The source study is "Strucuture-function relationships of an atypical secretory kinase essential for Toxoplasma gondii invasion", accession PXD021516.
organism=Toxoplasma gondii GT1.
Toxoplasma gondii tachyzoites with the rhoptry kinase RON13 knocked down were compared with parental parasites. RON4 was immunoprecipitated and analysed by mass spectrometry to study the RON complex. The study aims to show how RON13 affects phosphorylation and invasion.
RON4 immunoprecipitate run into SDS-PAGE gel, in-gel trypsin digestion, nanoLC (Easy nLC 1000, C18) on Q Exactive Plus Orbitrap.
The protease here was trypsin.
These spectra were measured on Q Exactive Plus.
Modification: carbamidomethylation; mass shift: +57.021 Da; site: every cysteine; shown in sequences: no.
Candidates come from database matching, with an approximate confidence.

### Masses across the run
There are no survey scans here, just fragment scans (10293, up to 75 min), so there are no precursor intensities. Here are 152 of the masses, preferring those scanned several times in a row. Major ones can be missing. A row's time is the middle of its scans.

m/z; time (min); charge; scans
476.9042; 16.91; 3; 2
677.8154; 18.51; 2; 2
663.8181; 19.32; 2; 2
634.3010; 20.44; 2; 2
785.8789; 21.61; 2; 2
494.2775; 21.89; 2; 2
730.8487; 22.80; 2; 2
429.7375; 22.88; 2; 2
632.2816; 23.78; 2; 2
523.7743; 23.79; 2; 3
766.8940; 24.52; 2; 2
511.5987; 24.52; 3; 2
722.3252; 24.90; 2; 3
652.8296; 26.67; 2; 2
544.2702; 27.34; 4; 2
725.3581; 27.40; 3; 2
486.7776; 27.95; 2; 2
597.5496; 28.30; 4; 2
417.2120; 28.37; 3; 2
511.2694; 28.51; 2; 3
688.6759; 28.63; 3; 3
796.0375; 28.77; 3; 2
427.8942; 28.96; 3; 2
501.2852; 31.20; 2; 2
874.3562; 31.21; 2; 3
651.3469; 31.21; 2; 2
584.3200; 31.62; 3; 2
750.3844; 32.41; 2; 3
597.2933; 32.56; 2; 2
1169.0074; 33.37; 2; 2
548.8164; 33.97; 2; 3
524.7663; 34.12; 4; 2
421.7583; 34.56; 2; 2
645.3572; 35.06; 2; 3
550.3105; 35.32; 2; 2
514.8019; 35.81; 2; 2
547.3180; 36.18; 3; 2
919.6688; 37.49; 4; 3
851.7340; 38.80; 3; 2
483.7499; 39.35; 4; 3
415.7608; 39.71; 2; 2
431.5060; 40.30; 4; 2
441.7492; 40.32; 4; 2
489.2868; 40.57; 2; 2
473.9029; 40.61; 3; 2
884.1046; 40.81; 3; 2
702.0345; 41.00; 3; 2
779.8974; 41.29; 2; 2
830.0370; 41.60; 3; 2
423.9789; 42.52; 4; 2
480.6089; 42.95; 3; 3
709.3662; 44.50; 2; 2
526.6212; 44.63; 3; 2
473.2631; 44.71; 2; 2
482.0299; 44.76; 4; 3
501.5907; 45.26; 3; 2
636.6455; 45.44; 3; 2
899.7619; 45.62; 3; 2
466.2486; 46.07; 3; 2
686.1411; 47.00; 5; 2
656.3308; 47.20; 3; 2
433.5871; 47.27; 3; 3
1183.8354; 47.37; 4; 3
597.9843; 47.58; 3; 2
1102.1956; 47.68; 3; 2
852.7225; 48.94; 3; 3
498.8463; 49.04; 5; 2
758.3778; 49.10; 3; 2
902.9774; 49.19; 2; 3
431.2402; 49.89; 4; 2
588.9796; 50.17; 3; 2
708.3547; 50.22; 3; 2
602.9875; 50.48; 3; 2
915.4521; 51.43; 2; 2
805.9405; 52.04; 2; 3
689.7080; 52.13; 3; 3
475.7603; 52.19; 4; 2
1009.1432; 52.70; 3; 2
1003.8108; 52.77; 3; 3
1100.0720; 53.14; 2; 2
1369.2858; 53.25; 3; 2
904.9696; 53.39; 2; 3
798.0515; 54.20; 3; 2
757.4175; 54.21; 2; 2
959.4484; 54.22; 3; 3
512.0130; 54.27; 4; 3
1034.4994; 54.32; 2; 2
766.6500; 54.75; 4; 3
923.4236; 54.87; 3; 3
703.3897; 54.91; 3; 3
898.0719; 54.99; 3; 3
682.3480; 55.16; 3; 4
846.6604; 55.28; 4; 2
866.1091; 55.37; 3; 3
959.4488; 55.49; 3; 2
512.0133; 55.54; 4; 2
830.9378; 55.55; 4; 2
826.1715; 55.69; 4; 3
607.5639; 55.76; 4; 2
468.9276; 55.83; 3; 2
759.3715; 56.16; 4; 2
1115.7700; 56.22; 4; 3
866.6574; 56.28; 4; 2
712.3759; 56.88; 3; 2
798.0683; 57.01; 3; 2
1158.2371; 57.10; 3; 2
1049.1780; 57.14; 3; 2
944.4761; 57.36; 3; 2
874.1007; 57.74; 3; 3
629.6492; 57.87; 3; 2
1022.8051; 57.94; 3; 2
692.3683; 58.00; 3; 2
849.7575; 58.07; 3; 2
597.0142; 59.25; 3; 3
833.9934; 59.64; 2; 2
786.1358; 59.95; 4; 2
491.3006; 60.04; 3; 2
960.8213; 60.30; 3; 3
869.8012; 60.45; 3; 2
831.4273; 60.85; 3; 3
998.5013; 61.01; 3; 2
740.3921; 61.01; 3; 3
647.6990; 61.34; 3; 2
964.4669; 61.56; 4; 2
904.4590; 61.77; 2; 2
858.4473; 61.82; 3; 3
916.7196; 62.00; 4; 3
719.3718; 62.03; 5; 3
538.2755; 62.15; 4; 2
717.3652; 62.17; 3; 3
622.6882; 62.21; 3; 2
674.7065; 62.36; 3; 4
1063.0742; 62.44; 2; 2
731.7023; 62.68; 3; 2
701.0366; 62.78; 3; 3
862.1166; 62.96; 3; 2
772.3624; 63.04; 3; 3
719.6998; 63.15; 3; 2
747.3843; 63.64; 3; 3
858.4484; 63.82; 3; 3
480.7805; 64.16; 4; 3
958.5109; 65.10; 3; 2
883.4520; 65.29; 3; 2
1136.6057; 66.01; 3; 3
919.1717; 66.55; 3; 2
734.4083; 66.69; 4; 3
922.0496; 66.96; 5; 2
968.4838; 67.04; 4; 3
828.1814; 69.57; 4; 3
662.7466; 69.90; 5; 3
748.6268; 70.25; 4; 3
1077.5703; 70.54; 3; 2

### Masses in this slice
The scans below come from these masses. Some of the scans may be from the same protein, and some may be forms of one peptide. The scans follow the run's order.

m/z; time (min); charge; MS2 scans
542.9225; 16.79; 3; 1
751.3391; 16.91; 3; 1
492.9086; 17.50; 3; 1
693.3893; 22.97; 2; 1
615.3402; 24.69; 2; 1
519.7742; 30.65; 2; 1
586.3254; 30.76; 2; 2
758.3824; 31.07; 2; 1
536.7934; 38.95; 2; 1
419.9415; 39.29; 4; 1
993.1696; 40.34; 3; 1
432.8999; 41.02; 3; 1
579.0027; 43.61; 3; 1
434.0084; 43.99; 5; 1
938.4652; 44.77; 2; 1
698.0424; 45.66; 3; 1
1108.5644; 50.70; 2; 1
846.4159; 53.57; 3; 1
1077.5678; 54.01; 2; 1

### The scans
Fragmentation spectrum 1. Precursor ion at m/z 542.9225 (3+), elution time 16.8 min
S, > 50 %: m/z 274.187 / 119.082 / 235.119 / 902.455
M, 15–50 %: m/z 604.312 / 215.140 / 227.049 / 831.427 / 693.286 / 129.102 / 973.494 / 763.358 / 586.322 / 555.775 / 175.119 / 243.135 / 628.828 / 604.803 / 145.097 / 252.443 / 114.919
Likeliest peptide: TCSAPHAASASPTSGPK
ID confidence: probable, 90%
What each peak is: y1-H2O 129.102 | y12++ 555.775 | y6 586.322 | y13++ 604.312 | y16++ 763.358 | y9 831.427 | y10 902.455 | y11 973.494

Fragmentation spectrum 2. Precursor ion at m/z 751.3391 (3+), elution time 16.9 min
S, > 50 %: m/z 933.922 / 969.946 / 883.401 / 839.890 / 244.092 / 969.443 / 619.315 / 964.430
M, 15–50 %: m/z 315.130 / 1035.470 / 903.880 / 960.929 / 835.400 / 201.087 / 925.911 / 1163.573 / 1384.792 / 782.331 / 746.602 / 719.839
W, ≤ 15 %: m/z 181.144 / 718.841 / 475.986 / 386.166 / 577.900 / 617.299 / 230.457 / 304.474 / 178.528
Likeliest peptide: GGEAATSGNASGEKAETDAGSQTR
ID confidence: probable, 90%
What each peak is: internal-EA 201.087 | b3 244.092 | b4 315.130 | b5 386.166 | y6 619.315 | y14++ 718.841 | y8 835.400 | y17++ 839.890 | y18++ 883.401 | y19++ 933.922 | y20-NH3++ 960.929 | y9 964.430 | y20++ 969.443 | y20++ isotope 969.946 | y10 1035.470 | y11 1163.573

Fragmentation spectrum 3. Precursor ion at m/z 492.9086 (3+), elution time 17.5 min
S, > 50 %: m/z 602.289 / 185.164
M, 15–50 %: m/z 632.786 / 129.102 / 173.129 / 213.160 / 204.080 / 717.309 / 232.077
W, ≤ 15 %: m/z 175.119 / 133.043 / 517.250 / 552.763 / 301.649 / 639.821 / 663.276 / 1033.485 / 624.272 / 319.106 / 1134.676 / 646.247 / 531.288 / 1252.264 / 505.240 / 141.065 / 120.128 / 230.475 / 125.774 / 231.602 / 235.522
Likeliest peptide: VICASTKDPNTDR
ID confidence: secure, 99%
What each peak is: immonium C(cam) 133.043 | y1 175.119 | a2 185.164 | internal-CA-CO 204.080 | b2 213.160 | internal-CA 232.077 | y5++ 301.649 | internal-CAS 319.106 | y4 505.240 | y9++ 517.250 | y10++ 552.763 | y5 602.289 | y11-NH3++ 624.272 | y11++ 632.786 | y6 717.309 | y9 1033.485

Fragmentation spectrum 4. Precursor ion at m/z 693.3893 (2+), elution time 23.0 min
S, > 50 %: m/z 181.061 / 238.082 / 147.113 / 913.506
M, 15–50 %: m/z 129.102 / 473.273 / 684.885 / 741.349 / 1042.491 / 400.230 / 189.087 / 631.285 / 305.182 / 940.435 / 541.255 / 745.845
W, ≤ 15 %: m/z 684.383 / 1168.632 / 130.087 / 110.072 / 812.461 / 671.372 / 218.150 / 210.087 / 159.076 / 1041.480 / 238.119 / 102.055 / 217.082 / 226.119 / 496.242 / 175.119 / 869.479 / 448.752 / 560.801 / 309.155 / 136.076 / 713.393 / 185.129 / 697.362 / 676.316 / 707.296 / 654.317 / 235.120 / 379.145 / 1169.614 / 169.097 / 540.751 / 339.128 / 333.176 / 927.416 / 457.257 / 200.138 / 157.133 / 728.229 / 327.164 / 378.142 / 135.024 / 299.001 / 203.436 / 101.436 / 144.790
Likeliest peptide: RLATEAAVTPASAK
ID confidence: probable, 90%
What each peak is: immonium E 102.055 | y1-H2O 129.102 | y1-NH3 130.087 | y1 147.113 | y2-H2O 200.138 | y2 218.150 | y3 305.182 | internal-PASA 327.164 | b9++ 457.257 | y5 473.273 | precursor-H2O++ 684.383 | b7 713.393 | b8 812.461 | b9 913.506 | b12 1168.632

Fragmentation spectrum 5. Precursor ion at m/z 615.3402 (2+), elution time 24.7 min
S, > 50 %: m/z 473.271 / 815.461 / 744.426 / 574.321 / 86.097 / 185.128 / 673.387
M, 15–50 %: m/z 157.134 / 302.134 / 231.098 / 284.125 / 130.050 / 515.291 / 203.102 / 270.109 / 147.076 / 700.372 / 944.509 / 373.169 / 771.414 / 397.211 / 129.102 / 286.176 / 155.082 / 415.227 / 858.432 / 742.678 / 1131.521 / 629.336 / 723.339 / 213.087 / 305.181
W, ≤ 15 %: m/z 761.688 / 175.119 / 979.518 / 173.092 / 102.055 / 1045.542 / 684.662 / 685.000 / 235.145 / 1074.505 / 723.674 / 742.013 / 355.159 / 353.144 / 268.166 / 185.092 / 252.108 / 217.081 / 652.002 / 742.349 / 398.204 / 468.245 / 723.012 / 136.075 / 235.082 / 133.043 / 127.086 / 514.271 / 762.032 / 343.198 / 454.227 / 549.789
Likeliest peptide: LATEAAVTPASAK
ID confidence: secure, 99%
What each peak is: immonium L/I 86.097 | immonium E 102.055 | y1-H2O 129.102 | internal-AT-H2O 155.082 | a2 157.134 | internal-AT 173.092 | b2 185.128 | internal-TE-CO 203.102 | internal-TE-H2O 213.087 | internal-TE 231.098 | b3-H2O 268.166 | internal-ATE-H2O 284.125 | b3 286.176 | internal-ATE 302.134 | y3 305.181 | internal-AAVT 343.198 | internal-ATEA 373.169 | b4-H2O 397.211 | b5-H2O 468.245 | y5 473.271 | y11-H2O++ 514.271 | y12-H2O++ 549.789 | y6 574.321 | y7 673.387 | y8 744.426 | y9 815.461 | y10 944.509 | y11 1045.542

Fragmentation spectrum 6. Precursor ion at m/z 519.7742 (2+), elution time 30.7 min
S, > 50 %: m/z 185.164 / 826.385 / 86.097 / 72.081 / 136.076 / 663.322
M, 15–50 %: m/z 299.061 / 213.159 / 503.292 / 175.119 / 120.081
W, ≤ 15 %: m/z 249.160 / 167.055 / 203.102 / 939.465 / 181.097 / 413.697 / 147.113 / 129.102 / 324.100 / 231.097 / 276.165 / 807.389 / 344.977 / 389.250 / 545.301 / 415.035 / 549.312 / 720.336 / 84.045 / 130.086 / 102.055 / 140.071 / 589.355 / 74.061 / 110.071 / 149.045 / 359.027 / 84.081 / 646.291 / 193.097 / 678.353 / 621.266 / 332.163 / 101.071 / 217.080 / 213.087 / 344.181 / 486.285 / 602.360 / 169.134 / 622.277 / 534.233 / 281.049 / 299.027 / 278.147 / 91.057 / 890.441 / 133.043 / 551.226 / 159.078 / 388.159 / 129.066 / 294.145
Likeliest peptide: VLYCNLTR
ID confidence: secure, 99%
What each peak is: immonium V 72.081 | immonium T 74.061 | immonium L/I 86.097 | immonium C(cam) 133.043 | immonium Y 136.076 | y1 175.119 | a2 185.164 | b2 213.159 | y2 276.165 | internal-YC 324.100 | y5++ 332.163 | y3 389.250 | y6++ 413.697 | y4 503.292 | internal-LYCN 551.226 | y5-NH3 646.291 | y5 663.322 | y6 826.385 | y7 939.465

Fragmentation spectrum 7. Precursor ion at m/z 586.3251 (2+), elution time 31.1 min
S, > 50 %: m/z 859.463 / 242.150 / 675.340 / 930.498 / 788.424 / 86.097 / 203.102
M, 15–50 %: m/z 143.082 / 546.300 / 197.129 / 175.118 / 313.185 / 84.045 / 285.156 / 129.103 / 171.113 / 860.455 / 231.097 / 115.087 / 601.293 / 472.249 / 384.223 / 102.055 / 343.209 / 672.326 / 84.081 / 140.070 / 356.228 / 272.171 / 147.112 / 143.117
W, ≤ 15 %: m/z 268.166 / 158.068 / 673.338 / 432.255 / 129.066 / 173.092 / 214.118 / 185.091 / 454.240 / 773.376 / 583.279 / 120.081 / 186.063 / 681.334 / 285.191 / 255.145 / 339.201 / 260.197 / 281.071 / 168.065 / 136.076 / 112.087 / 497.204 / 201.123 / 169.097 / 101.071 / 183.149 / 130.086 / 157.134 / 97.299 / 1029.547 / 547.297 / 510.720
Likeliest peptide: AAVAAIENGSLR
ID confidence: secure, 99%
What each peak is: immonium E-H2O 84.045 | immonium L/I 86.097 | immonium E 102.055 | immonium R-NH3 112.087 | a2 115.087 | b2 143.082 | internal-AV-CO 143.117 | internal-AV 171.113 | y1 175.118 | internal-SL 201.123 | b3 242.150 | a4 285.191 | b4 313.185 | a5 356.228 | b5 384.223 | y4 432.255 | y5 546.300 | y6 675.340 | y7 788.424 | y8 859.463 | y9 930.498

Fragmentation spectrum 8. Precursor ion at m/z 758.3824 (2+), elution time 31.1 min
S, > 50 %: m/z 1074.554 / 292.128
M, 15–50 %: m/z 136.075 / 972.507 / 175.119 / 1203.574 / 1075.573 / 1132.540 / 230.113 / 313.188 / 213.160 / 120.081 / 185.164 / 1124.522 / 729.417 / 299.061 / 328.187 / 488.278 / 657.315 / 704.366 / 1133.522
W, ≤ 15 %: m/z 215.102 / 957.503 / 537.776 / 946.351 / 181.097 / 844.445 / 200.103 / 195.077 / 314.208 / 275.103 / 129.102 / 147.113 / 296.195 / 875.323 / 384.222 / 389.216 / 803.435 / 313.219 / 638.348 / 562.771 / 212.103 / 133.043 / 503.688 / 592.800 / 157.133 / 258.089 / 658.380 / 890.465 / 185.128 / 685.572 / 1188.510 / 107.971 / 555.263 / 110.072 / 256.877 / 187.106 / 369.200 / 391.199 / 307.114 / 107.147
Likeliest peptide: IAQACGADAAVVVDR
ID confidence: secure, 99%
What each peak is: immonium C(cam) 133.043 | a2 157.133 | y1 175.119 | b2 185.128 | b3 313.188 | b4 384.222 | y3 389.216 | y4 488.278 | y13-H2O++ 657.315 | y6 658.380 | y7 729.417 | y8 844.445 | y10 972.507 | y11 1132.540 | y12 1203.574

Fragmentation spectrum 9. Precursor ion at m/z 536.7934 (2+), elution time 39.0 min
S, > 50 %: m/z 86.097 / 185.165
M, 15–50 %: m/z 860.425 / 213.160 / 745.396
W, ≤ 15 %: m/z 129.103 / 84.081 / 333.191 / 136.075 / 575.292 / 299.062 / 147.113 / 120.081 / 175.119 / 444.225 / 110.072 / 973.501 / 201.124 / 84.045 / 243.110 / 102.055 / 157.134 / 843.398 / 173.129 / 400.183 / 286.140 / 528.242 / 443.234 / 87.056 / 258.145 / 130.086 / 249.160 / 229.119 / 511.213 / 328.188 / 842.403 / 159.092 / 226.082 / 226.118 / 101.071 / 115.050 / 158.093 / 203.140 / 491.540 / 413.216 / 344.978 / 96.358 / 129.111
Likeliest peptide: VLDGLNQWK
ID confidence: secure, 99%
What each peak is: immonium Q-NH3 84.045 | immonium K-NH3 84.081 | immonium L/I 86.097 | immonium N 87.056 | immonium Q 101.071 | y1-H2O 129.103 | y1-NH3 130.086 | y1 147.113 | immonium W 159.092 | a2 185.165 | internal-LD-CO 201.124 | b2 213.160 | internal-LD 229.119 | internal-NQ 243.110 | internal-LDG 286.140 | b3 328.188 | y2 333.191 | internal-DGLN 400.183 | internal-GLNQ 413.216 | y3-NH3 444.225 | y4 575.292 | y6 745.396 | y7-H2O 842.403 | y7-NH3 843.398 | y7 860.425 | y8 973.501

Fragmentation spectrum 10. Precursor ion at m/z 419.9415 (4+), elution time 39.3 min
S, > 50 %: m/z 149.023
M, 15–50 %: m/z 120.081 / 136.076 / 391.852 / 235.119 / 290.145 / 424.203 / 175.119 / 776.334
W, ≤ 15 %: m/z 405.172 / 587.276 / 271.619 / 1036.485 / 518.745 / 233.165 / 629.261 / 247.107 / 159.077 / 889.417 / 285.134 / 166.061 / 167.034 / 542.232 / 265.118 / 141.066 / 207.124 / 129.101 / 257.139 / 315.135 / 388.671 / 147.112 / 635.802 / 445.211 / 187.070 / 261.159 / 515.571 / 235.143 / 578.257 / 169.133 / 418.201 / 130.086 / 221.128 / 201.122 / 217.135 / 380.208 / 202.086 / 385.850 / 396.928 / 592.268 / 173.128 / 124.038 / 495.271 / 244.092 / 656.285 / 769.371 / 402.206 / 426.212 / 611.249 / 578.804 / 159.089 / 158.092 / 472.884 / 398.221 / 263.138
Likeliest peptide: GGEYPHFLFSHDDR
ID confidence: secure, 99%
What each peak is: immonium F 120.081 | immonium Y 136.076 | y1-NH3 158.092 | internal-GE-CO 159.077 | y1 175.119 | internal-GE 187.070 | internal-PH-CO 207.124 | internal-FL-CO 233.165 | internal-PH 235.119 | b3 244.092 | internal-HF-CO 257.139 | internal-FL 261.159 | y4++ 271.619 | internal-HF 285.134 | y2 290.145 | y5++ 315.135 | y6++ 388.671 | y9+++ 391.852 | internal-HFL 398.221 | y3 405.172 | y10+++ 424.203 | y7++ 445.211 | internal-PHFL 495.271 | y8++ 518.745 | y4 542.232 | y9++ 587.276 | y5-H2O 611.249 | y5 629.261 | y10++ 635.802 | y6 776.334 | y7 889.417 | y8 1036.485

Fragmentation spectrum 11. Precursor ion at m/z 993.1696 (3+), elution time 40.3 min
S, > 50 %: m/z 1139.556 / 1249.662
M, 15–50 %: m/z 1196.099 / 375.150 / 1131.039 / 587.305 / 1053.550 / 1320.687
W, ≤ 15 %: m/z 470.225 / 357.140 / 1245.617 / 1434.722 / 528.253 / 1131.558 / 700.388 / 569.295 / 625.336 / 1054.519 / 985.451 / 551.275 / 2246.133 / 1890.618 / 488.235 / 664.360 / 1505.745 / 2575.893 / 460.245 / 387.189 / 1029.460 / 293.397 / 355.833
Likeliest peptide: TTGDIVLPSTGEATEANAPVGGVAQIHESR
ID confidence: probable, 90%
What each peak is: b4-H2O 357.140 | b4 375.150 | internal-TGDI 387.189 | b5-H2O 470.225 | b5 488.235 | y4 528.253 | b6-H2O 569.295 | b6 587.305 | y12++ 625.336 | b7 700.388 | y10 1053.550 | y23-NH3++ 1131.039 | y23++ 1139.556 | y24++ 1196.099 | y25++ 1245.617 | y12 1249.662 | y13 1320.687

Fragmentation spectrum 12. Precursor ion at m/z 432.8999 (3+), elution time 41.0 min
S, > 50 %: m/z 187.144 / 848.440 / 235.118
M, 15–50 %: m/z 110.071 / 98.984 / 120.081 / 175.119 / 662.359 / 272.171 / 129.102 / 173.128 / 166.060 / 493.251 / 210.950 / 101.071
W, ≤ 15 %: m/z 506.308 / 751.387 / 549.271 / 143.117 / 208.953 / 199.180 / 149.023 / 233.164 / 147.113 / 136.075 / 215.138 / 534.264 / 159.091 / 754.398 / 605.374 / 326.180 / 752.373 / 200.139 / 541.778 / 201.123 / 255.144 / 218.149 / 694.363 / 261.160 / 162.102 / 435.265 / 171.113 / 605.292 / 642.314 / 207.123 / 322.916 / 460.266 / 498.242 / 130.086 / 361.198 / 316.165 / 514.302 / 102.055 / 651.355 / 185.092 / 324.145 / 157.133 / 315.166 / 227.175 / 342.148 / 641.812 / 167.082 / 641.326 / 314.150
Likeliest peptide: TLPHWLYNPR
ID confidence: secure, 99%
What each peak is: immonium H 110.071 | immonium Y 136.075 | immonium W 159.091 | y1 175.119 | a2 187.144 | internal-PH-CO 207.123 | b2 215.138 | internal-PH 235.118 | y2-NH3 255.144 | y2 272.171 | internal-HW 324.145 | y7++ 493.251 | y8++ 541.778 | y4 549.271 | y5 662.359 | y6 848.440

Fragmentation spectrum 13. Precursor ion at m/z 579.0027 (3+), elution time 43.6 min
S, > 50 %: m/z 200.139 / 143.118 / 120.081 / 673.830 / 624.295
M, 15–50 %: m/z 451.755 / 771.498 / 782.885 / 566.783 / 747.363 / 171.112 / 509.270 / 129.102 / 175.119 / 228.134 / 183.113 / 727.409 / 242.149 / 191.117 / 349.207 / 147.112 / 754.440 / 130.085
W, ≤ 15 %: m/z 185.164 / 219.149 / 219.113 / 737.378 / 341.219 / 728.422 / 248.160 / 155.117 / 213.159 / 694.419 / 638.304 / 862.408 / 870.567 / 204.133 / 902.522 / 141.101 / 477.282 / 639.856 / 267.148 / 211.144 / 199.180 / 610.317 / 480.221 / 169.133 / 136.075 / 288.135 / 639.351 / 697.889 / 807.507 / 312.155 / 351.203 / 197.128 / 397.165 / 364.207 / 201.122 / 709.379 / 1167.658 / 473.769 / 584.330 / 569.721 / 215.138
Likeliest peptide: NILVQCHVPLLVTTK
ID confidence: secure, 99%
What each peak is: y1-H2O 129.102 | y1-NH3 130.085 | y1 147.112 | a2 200.139 | b2 228.134 | y2 248.160 | b3 341.219 | y3 349.207 | internal-CHV 397.165 | y10++ 584.330 | y11-H2O++ 639.351 | y11-NH3++ 639.856 | y12++ 697.889 | y13++ 754.440 | y7 771.498 | y8 870.567 | y10 1167.658

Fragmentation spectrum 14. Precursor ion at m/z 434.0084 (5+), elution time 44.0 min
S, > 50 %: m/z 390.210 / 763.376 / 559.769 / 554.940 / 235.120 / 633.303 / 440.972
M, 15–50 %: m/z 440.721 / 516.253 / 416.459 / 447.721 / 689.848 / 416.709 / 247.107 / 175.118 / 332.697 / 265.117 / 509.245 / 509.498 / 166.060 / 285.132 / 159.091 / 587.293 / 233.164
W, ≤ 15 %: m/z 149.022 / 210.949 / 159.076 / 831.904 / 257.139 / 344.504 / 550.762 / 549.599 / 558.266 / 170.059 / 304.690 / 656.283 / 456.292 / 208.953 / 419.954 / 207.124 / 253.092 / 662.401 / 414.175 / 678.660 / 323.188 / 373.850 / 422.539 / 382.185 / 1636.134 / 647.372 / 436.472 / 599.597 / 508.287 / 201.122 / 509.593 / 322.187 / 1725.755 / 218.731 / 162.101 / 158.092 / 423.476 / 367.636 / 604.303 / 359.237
Against scan 10, the neutral mass is about 489.27 Da heavier. The peaks in common include scan 10's y1. Moved by the same mass, divided by the ion's charge: scan 10's y4++ to 516.253 (y8++ here), y5++ to 559.769 (y9++ here), y6++ to 633.303 (y10++ here), y7++ to 689.848 (y11++ here), y8++ to 763.376 (y12++ here).
Likeliest peptide: GGEYPHFLFSHDDRYVAR
ID confidence: secure, 99%
What each peak is: y1-NH3 158.092 | y1 175.118 | internal-PH-CO 207.124 | internal-PH 235.120 | internal-HD 253.092 | internal-HF-CO 257.139 | internal-HF 285.132 | y5++ 332.697 | y8+++ 344.504 | internal-PHF 382.185 | y6++ 390.210 | y10+++ 422.539 | y7++ 447.721 | y4 508.287 | y8++ 516.253 | y9-H2O++ 550.762 | y13+++ 554.940 | y9++ 559.769 | y14+++ 587.293 | y10++ 633.303 | y11++ 689.848 | y12++ 763.376 | y13++ 831.904

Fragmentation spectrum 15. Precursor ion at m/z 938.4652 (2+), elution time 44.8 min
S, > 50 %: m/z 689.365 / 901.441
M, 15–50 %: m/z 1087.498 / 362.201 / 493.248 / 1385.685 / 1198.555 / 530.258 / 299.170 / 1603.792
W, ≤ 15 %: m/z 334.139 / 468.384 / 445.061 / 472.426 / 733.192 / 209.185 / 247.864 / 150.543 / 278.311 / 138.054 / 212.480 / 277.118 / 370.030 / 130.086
Likeliest peptide: LTFEGLQGEPDPVMNTK
ID confidence: probable, 90%
What each peak is: y1-NH3 130.086 | internal-FE 277.118 | internal-GLQ 299.170 | internal-FEG 334.139 | b3 362.201 | y4 493.248 | b5-H2O 530.258 | y6 689.365 | y8 901.441 | y10 1087.498 | y11-NH3 1198.555 | y13 1385.685

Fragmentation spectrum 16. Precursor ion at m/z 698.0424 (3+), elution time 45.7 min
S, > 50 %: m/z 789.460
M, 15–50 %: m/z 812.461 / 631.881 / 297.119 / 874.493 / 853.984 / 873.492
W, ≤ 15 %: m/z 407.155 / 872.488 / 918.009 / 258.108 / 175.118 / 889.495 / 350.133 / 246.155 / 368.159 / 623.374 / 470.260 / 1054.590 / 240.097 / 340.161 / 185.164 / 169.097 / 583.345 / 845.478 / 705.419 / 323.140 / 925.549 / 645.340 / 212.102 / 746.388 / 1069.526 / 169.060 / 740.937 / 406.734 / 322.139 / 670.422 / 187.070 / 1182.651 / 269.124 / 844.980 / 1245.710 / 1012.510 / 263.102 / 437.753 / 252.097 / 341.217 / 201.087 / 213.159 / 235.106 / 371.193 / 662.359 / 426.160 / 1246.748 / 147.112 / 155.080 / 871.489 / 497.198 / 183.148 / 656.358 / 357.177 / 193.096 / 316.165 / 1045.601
Likeliest peptide: EGAGAEPAFPPLREPATILR
ID confidence: secure, 99%
What each peak is: b2-H2O 169.060 | internal-PA 169.097 | y1 175.118 | b2 187.070 | internal-AE 201.087 | b3-H2O 240.097 | b3 258.108 | b4-H2O 297.119 | internal-PAF 316.165 | b5-H2O 368.159 | b6-H2O 497.198 | y11-NH3++ 623.374 | y11++ 631.881 | y6 670.422 | y12++ 705.419 | y13++ 740.937 | y14++ 789.460 | y15-H2O++ 844.980 | y15-NH3++ 845.478 | y15++ 853.984 | y16++ 889.495 | y17++ 918.009 | y11-NH3 1245.710

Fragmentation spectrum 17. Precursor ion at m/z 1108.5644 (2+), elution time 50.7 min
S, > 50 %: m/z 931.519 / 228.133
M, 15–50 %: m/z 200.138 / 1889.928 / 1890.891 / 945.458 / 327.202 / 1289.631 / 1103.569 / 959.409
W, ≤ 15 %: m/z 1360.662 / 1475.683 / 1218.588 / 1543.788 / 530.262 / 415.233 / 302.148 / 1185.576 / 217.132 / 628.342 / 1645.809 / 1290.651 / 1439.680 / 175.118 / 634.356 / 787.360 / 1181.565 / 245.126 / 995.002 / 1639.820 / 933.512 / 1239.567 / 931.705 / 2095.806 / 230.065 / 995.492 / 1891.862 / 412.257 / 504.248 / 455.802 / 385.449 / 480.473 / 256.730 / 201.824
Likeliest peptide: NIVPFGLDAADGDPSLSATTVR
ID confidence: secure, 99%
What each peak is: y1 175.118 | a2 200.138 | internal-PF-CO 217.132 | b2 228.133 | internal-PF 245.126 | internal-PFG 302.148 | b3 327.202 | internal-PFGL 415.233 | internal-PFGLD 530.262 | b6 628.342 | y6 634.356 | y9 931.519 | y19++ 945.458 | y20++ 995.002 | y11 1103.569 | y12 1218.588 | y13 1289.631 | y14 1360.662 | y15 1475.683 | y17 1645.809 | y19 1889.928

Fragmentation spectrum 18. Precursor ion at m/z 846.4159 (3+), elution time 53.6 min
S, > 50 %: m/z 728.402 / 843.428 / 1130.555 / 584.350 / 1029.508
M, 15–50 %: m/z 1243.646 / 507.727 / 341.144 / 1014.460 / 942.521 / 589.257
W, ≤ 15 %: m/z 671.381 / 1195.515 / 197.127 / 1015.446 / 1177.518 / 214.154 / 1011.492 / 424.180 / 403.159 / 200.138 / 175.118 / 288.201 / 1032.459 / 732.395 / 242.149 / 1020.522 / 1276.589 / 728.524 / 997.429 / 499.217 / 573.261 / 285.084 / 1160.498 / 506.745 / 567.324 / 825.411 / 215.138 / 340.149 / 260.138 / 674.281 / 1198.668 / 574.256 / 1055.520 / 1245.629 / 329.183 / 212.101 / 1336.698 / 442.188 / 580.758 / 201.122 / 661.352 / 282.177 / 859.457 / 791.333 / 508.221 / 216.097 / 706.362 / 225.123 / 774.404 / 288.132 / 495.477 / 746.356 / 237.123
Likeliest peptide: QIDFSPNETYVITWDGSPAQLR
ID confidence: secure, 99%
What each peak is: y1 175.118 | internal-IT-H2O 197.127 | internal-PN 212.101 | a2 214.154 | internal-IT 215.138 | b2-NH3 225.123 | b2 242.149 | internal-TW-CO 260.138 | internal-TW 288.132 | y2 288.201 | a3 329.183 | b3-NH3 340.149 | internal-PNE 341.144 | internal-TWD 403.159 | y9-NH3++ 506.745 | y5-NH3 567.324 | b5-H2O 573.261 | y5 584.350 | y6 671.381 | y7 728.402 | y8-H2O 825.411 | y8 843.428 | y9-H2O 1011.492 | y9 1029.508 | b9 1032.459 | y10 1130.555 | b10-H2O 1177.518 | b10 1195.515 | y11 1243.646 | b11-H2O 1276.589

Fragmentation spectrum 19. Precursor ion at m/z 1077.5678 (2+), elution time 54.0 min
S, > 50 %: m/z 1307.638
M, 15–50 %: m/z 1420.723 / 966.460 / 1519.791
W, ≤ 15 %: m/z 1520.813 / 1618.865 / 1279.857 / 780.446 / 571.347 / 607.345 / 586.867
Likeliest peptide: YLSTAVVLPMLPSSNTASFR
ID confidence: probable, 90%
What each peak is: y9 966.460 | y12 1307.638 | y13 1420.723 | y14 1519.791 | y15 1618.865

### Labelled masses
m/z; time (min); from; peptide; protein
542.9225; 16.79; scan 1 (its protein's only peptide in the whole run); TCSAPHAASASPTSGPK; Uncharacterized protein (S7UTB1) (rests on one peptide)
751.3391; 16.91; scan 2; GGEAATSGNASGEKAETDAGSQTR; Protein phosphatase 2C domain-containing protein (A0A125YSH7)
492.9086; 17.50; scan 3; VICASTKDPNTDR; Uncharacterized protein (S7W1M3)
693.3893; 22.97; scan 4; RLATEAAVTPASAK; tRNA binding domain-containing protein (S7UK62)
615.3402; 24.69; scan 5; LATEAAVTPASAK; tRNA binding domain-containing protein (S7UK62)
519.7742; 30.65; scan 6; VLYCNLTR; tRNA binding domain-containing protein (S7UK62)
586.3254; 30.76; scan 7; AAVAAIENGSLR; Putative 3-ketoacyl-CoA reductase (A0A125YR36)
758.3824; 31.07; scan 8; IAQACGADAAVVVDR; Uncharacterized protein (S7W1M3)
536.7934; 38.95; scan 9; VLDGLNQWK; Eukaryotic translation initiation factor 3 subunit B (A0A125YS98)
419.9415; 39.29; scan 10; GGEYPHFLFSHDDR; Eukaryotic translation initiation factor 3 subunit B (A0A125YS98)
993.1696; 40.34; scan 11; TTGDIVLPSTGEATEANAPVGGVAQIHESR; Protein phosphatase 2C domain-containing protein (A0A125YSH7)
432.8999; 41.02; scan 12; TLPHWLYNPR; Protein phosphatase 2C domain-containing protein (A0A125YSH7)
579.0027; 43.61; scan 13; NILVQCHVPLLVTTK; Putative 3-ketoacyl-CoA reductase (A0A125YR36)
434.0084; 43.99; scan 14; GGEYPHFLFSHDDRYVAR; Eukaryotic translation initiation factor 3 subunit B (A0A125YS98)
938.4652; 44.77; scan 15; LTFEGLQGEPDPVMNTK; tRNA binding domain-containing protein (S7UK62)
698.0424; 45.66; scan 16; EGAGAEPAFPPLREPATILR; tRNA binding domain-containing protein (S7UK62)
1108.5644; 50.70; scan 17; NIVPFGLDAADGDPSLSATTVR; Eukaryotic translation initiation factor 3 subunit G (A0A125YLN2)
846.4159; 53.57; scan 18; QIDFSPNETYVITWDGSPAQLR; Eukaryotic translation initiation factor 3 subunit B (A0A125YS98)
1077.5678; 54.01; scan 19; YLSTAVVLPMLPSSNTASFR; Eukaryotic translation initiation factor 3 subunit B (A0A125YS98)

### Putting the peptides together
- Scans 2, 11 and 12: 3 peptides of Protein phosphatase 2C domain-containing protein (TGGT1_208500, A0A125YSH7). These scans cover residues 83-92, 100-129 and 563-586 of its 709 residues.
- Scans 3 and 8: 2 peptides of Uncharacterized protein (TGGT1_312860, S7W1M3). These scans cover residues 193-207 and 475-487 of its 585 residues.
- Scans 4, 5, 6, 15 and 16: 5 peptides of tRNA binding domain-containing protein (TGGT1_223140, S7UK62). These scans cover residues 62-95, 177-184 and 410-426 of its 472 residues.
- Scans 7 and 13: 2 peptides of Putative 3-ketoacyl-CoA reductase (TGGT1_271888, A0A125YR36). These scans cover residues 242-256 and 276-287 of its 342 residues.
- Scans 9, 10, 14, 18 and 19: 5 peptides of Eukaryotic translation initiation factor 3 subunit B (TGGT1_222860, A0A125YS98). These scans cover residues 271-292, 320-337, 602-621 and 707-715 of its 756 residues.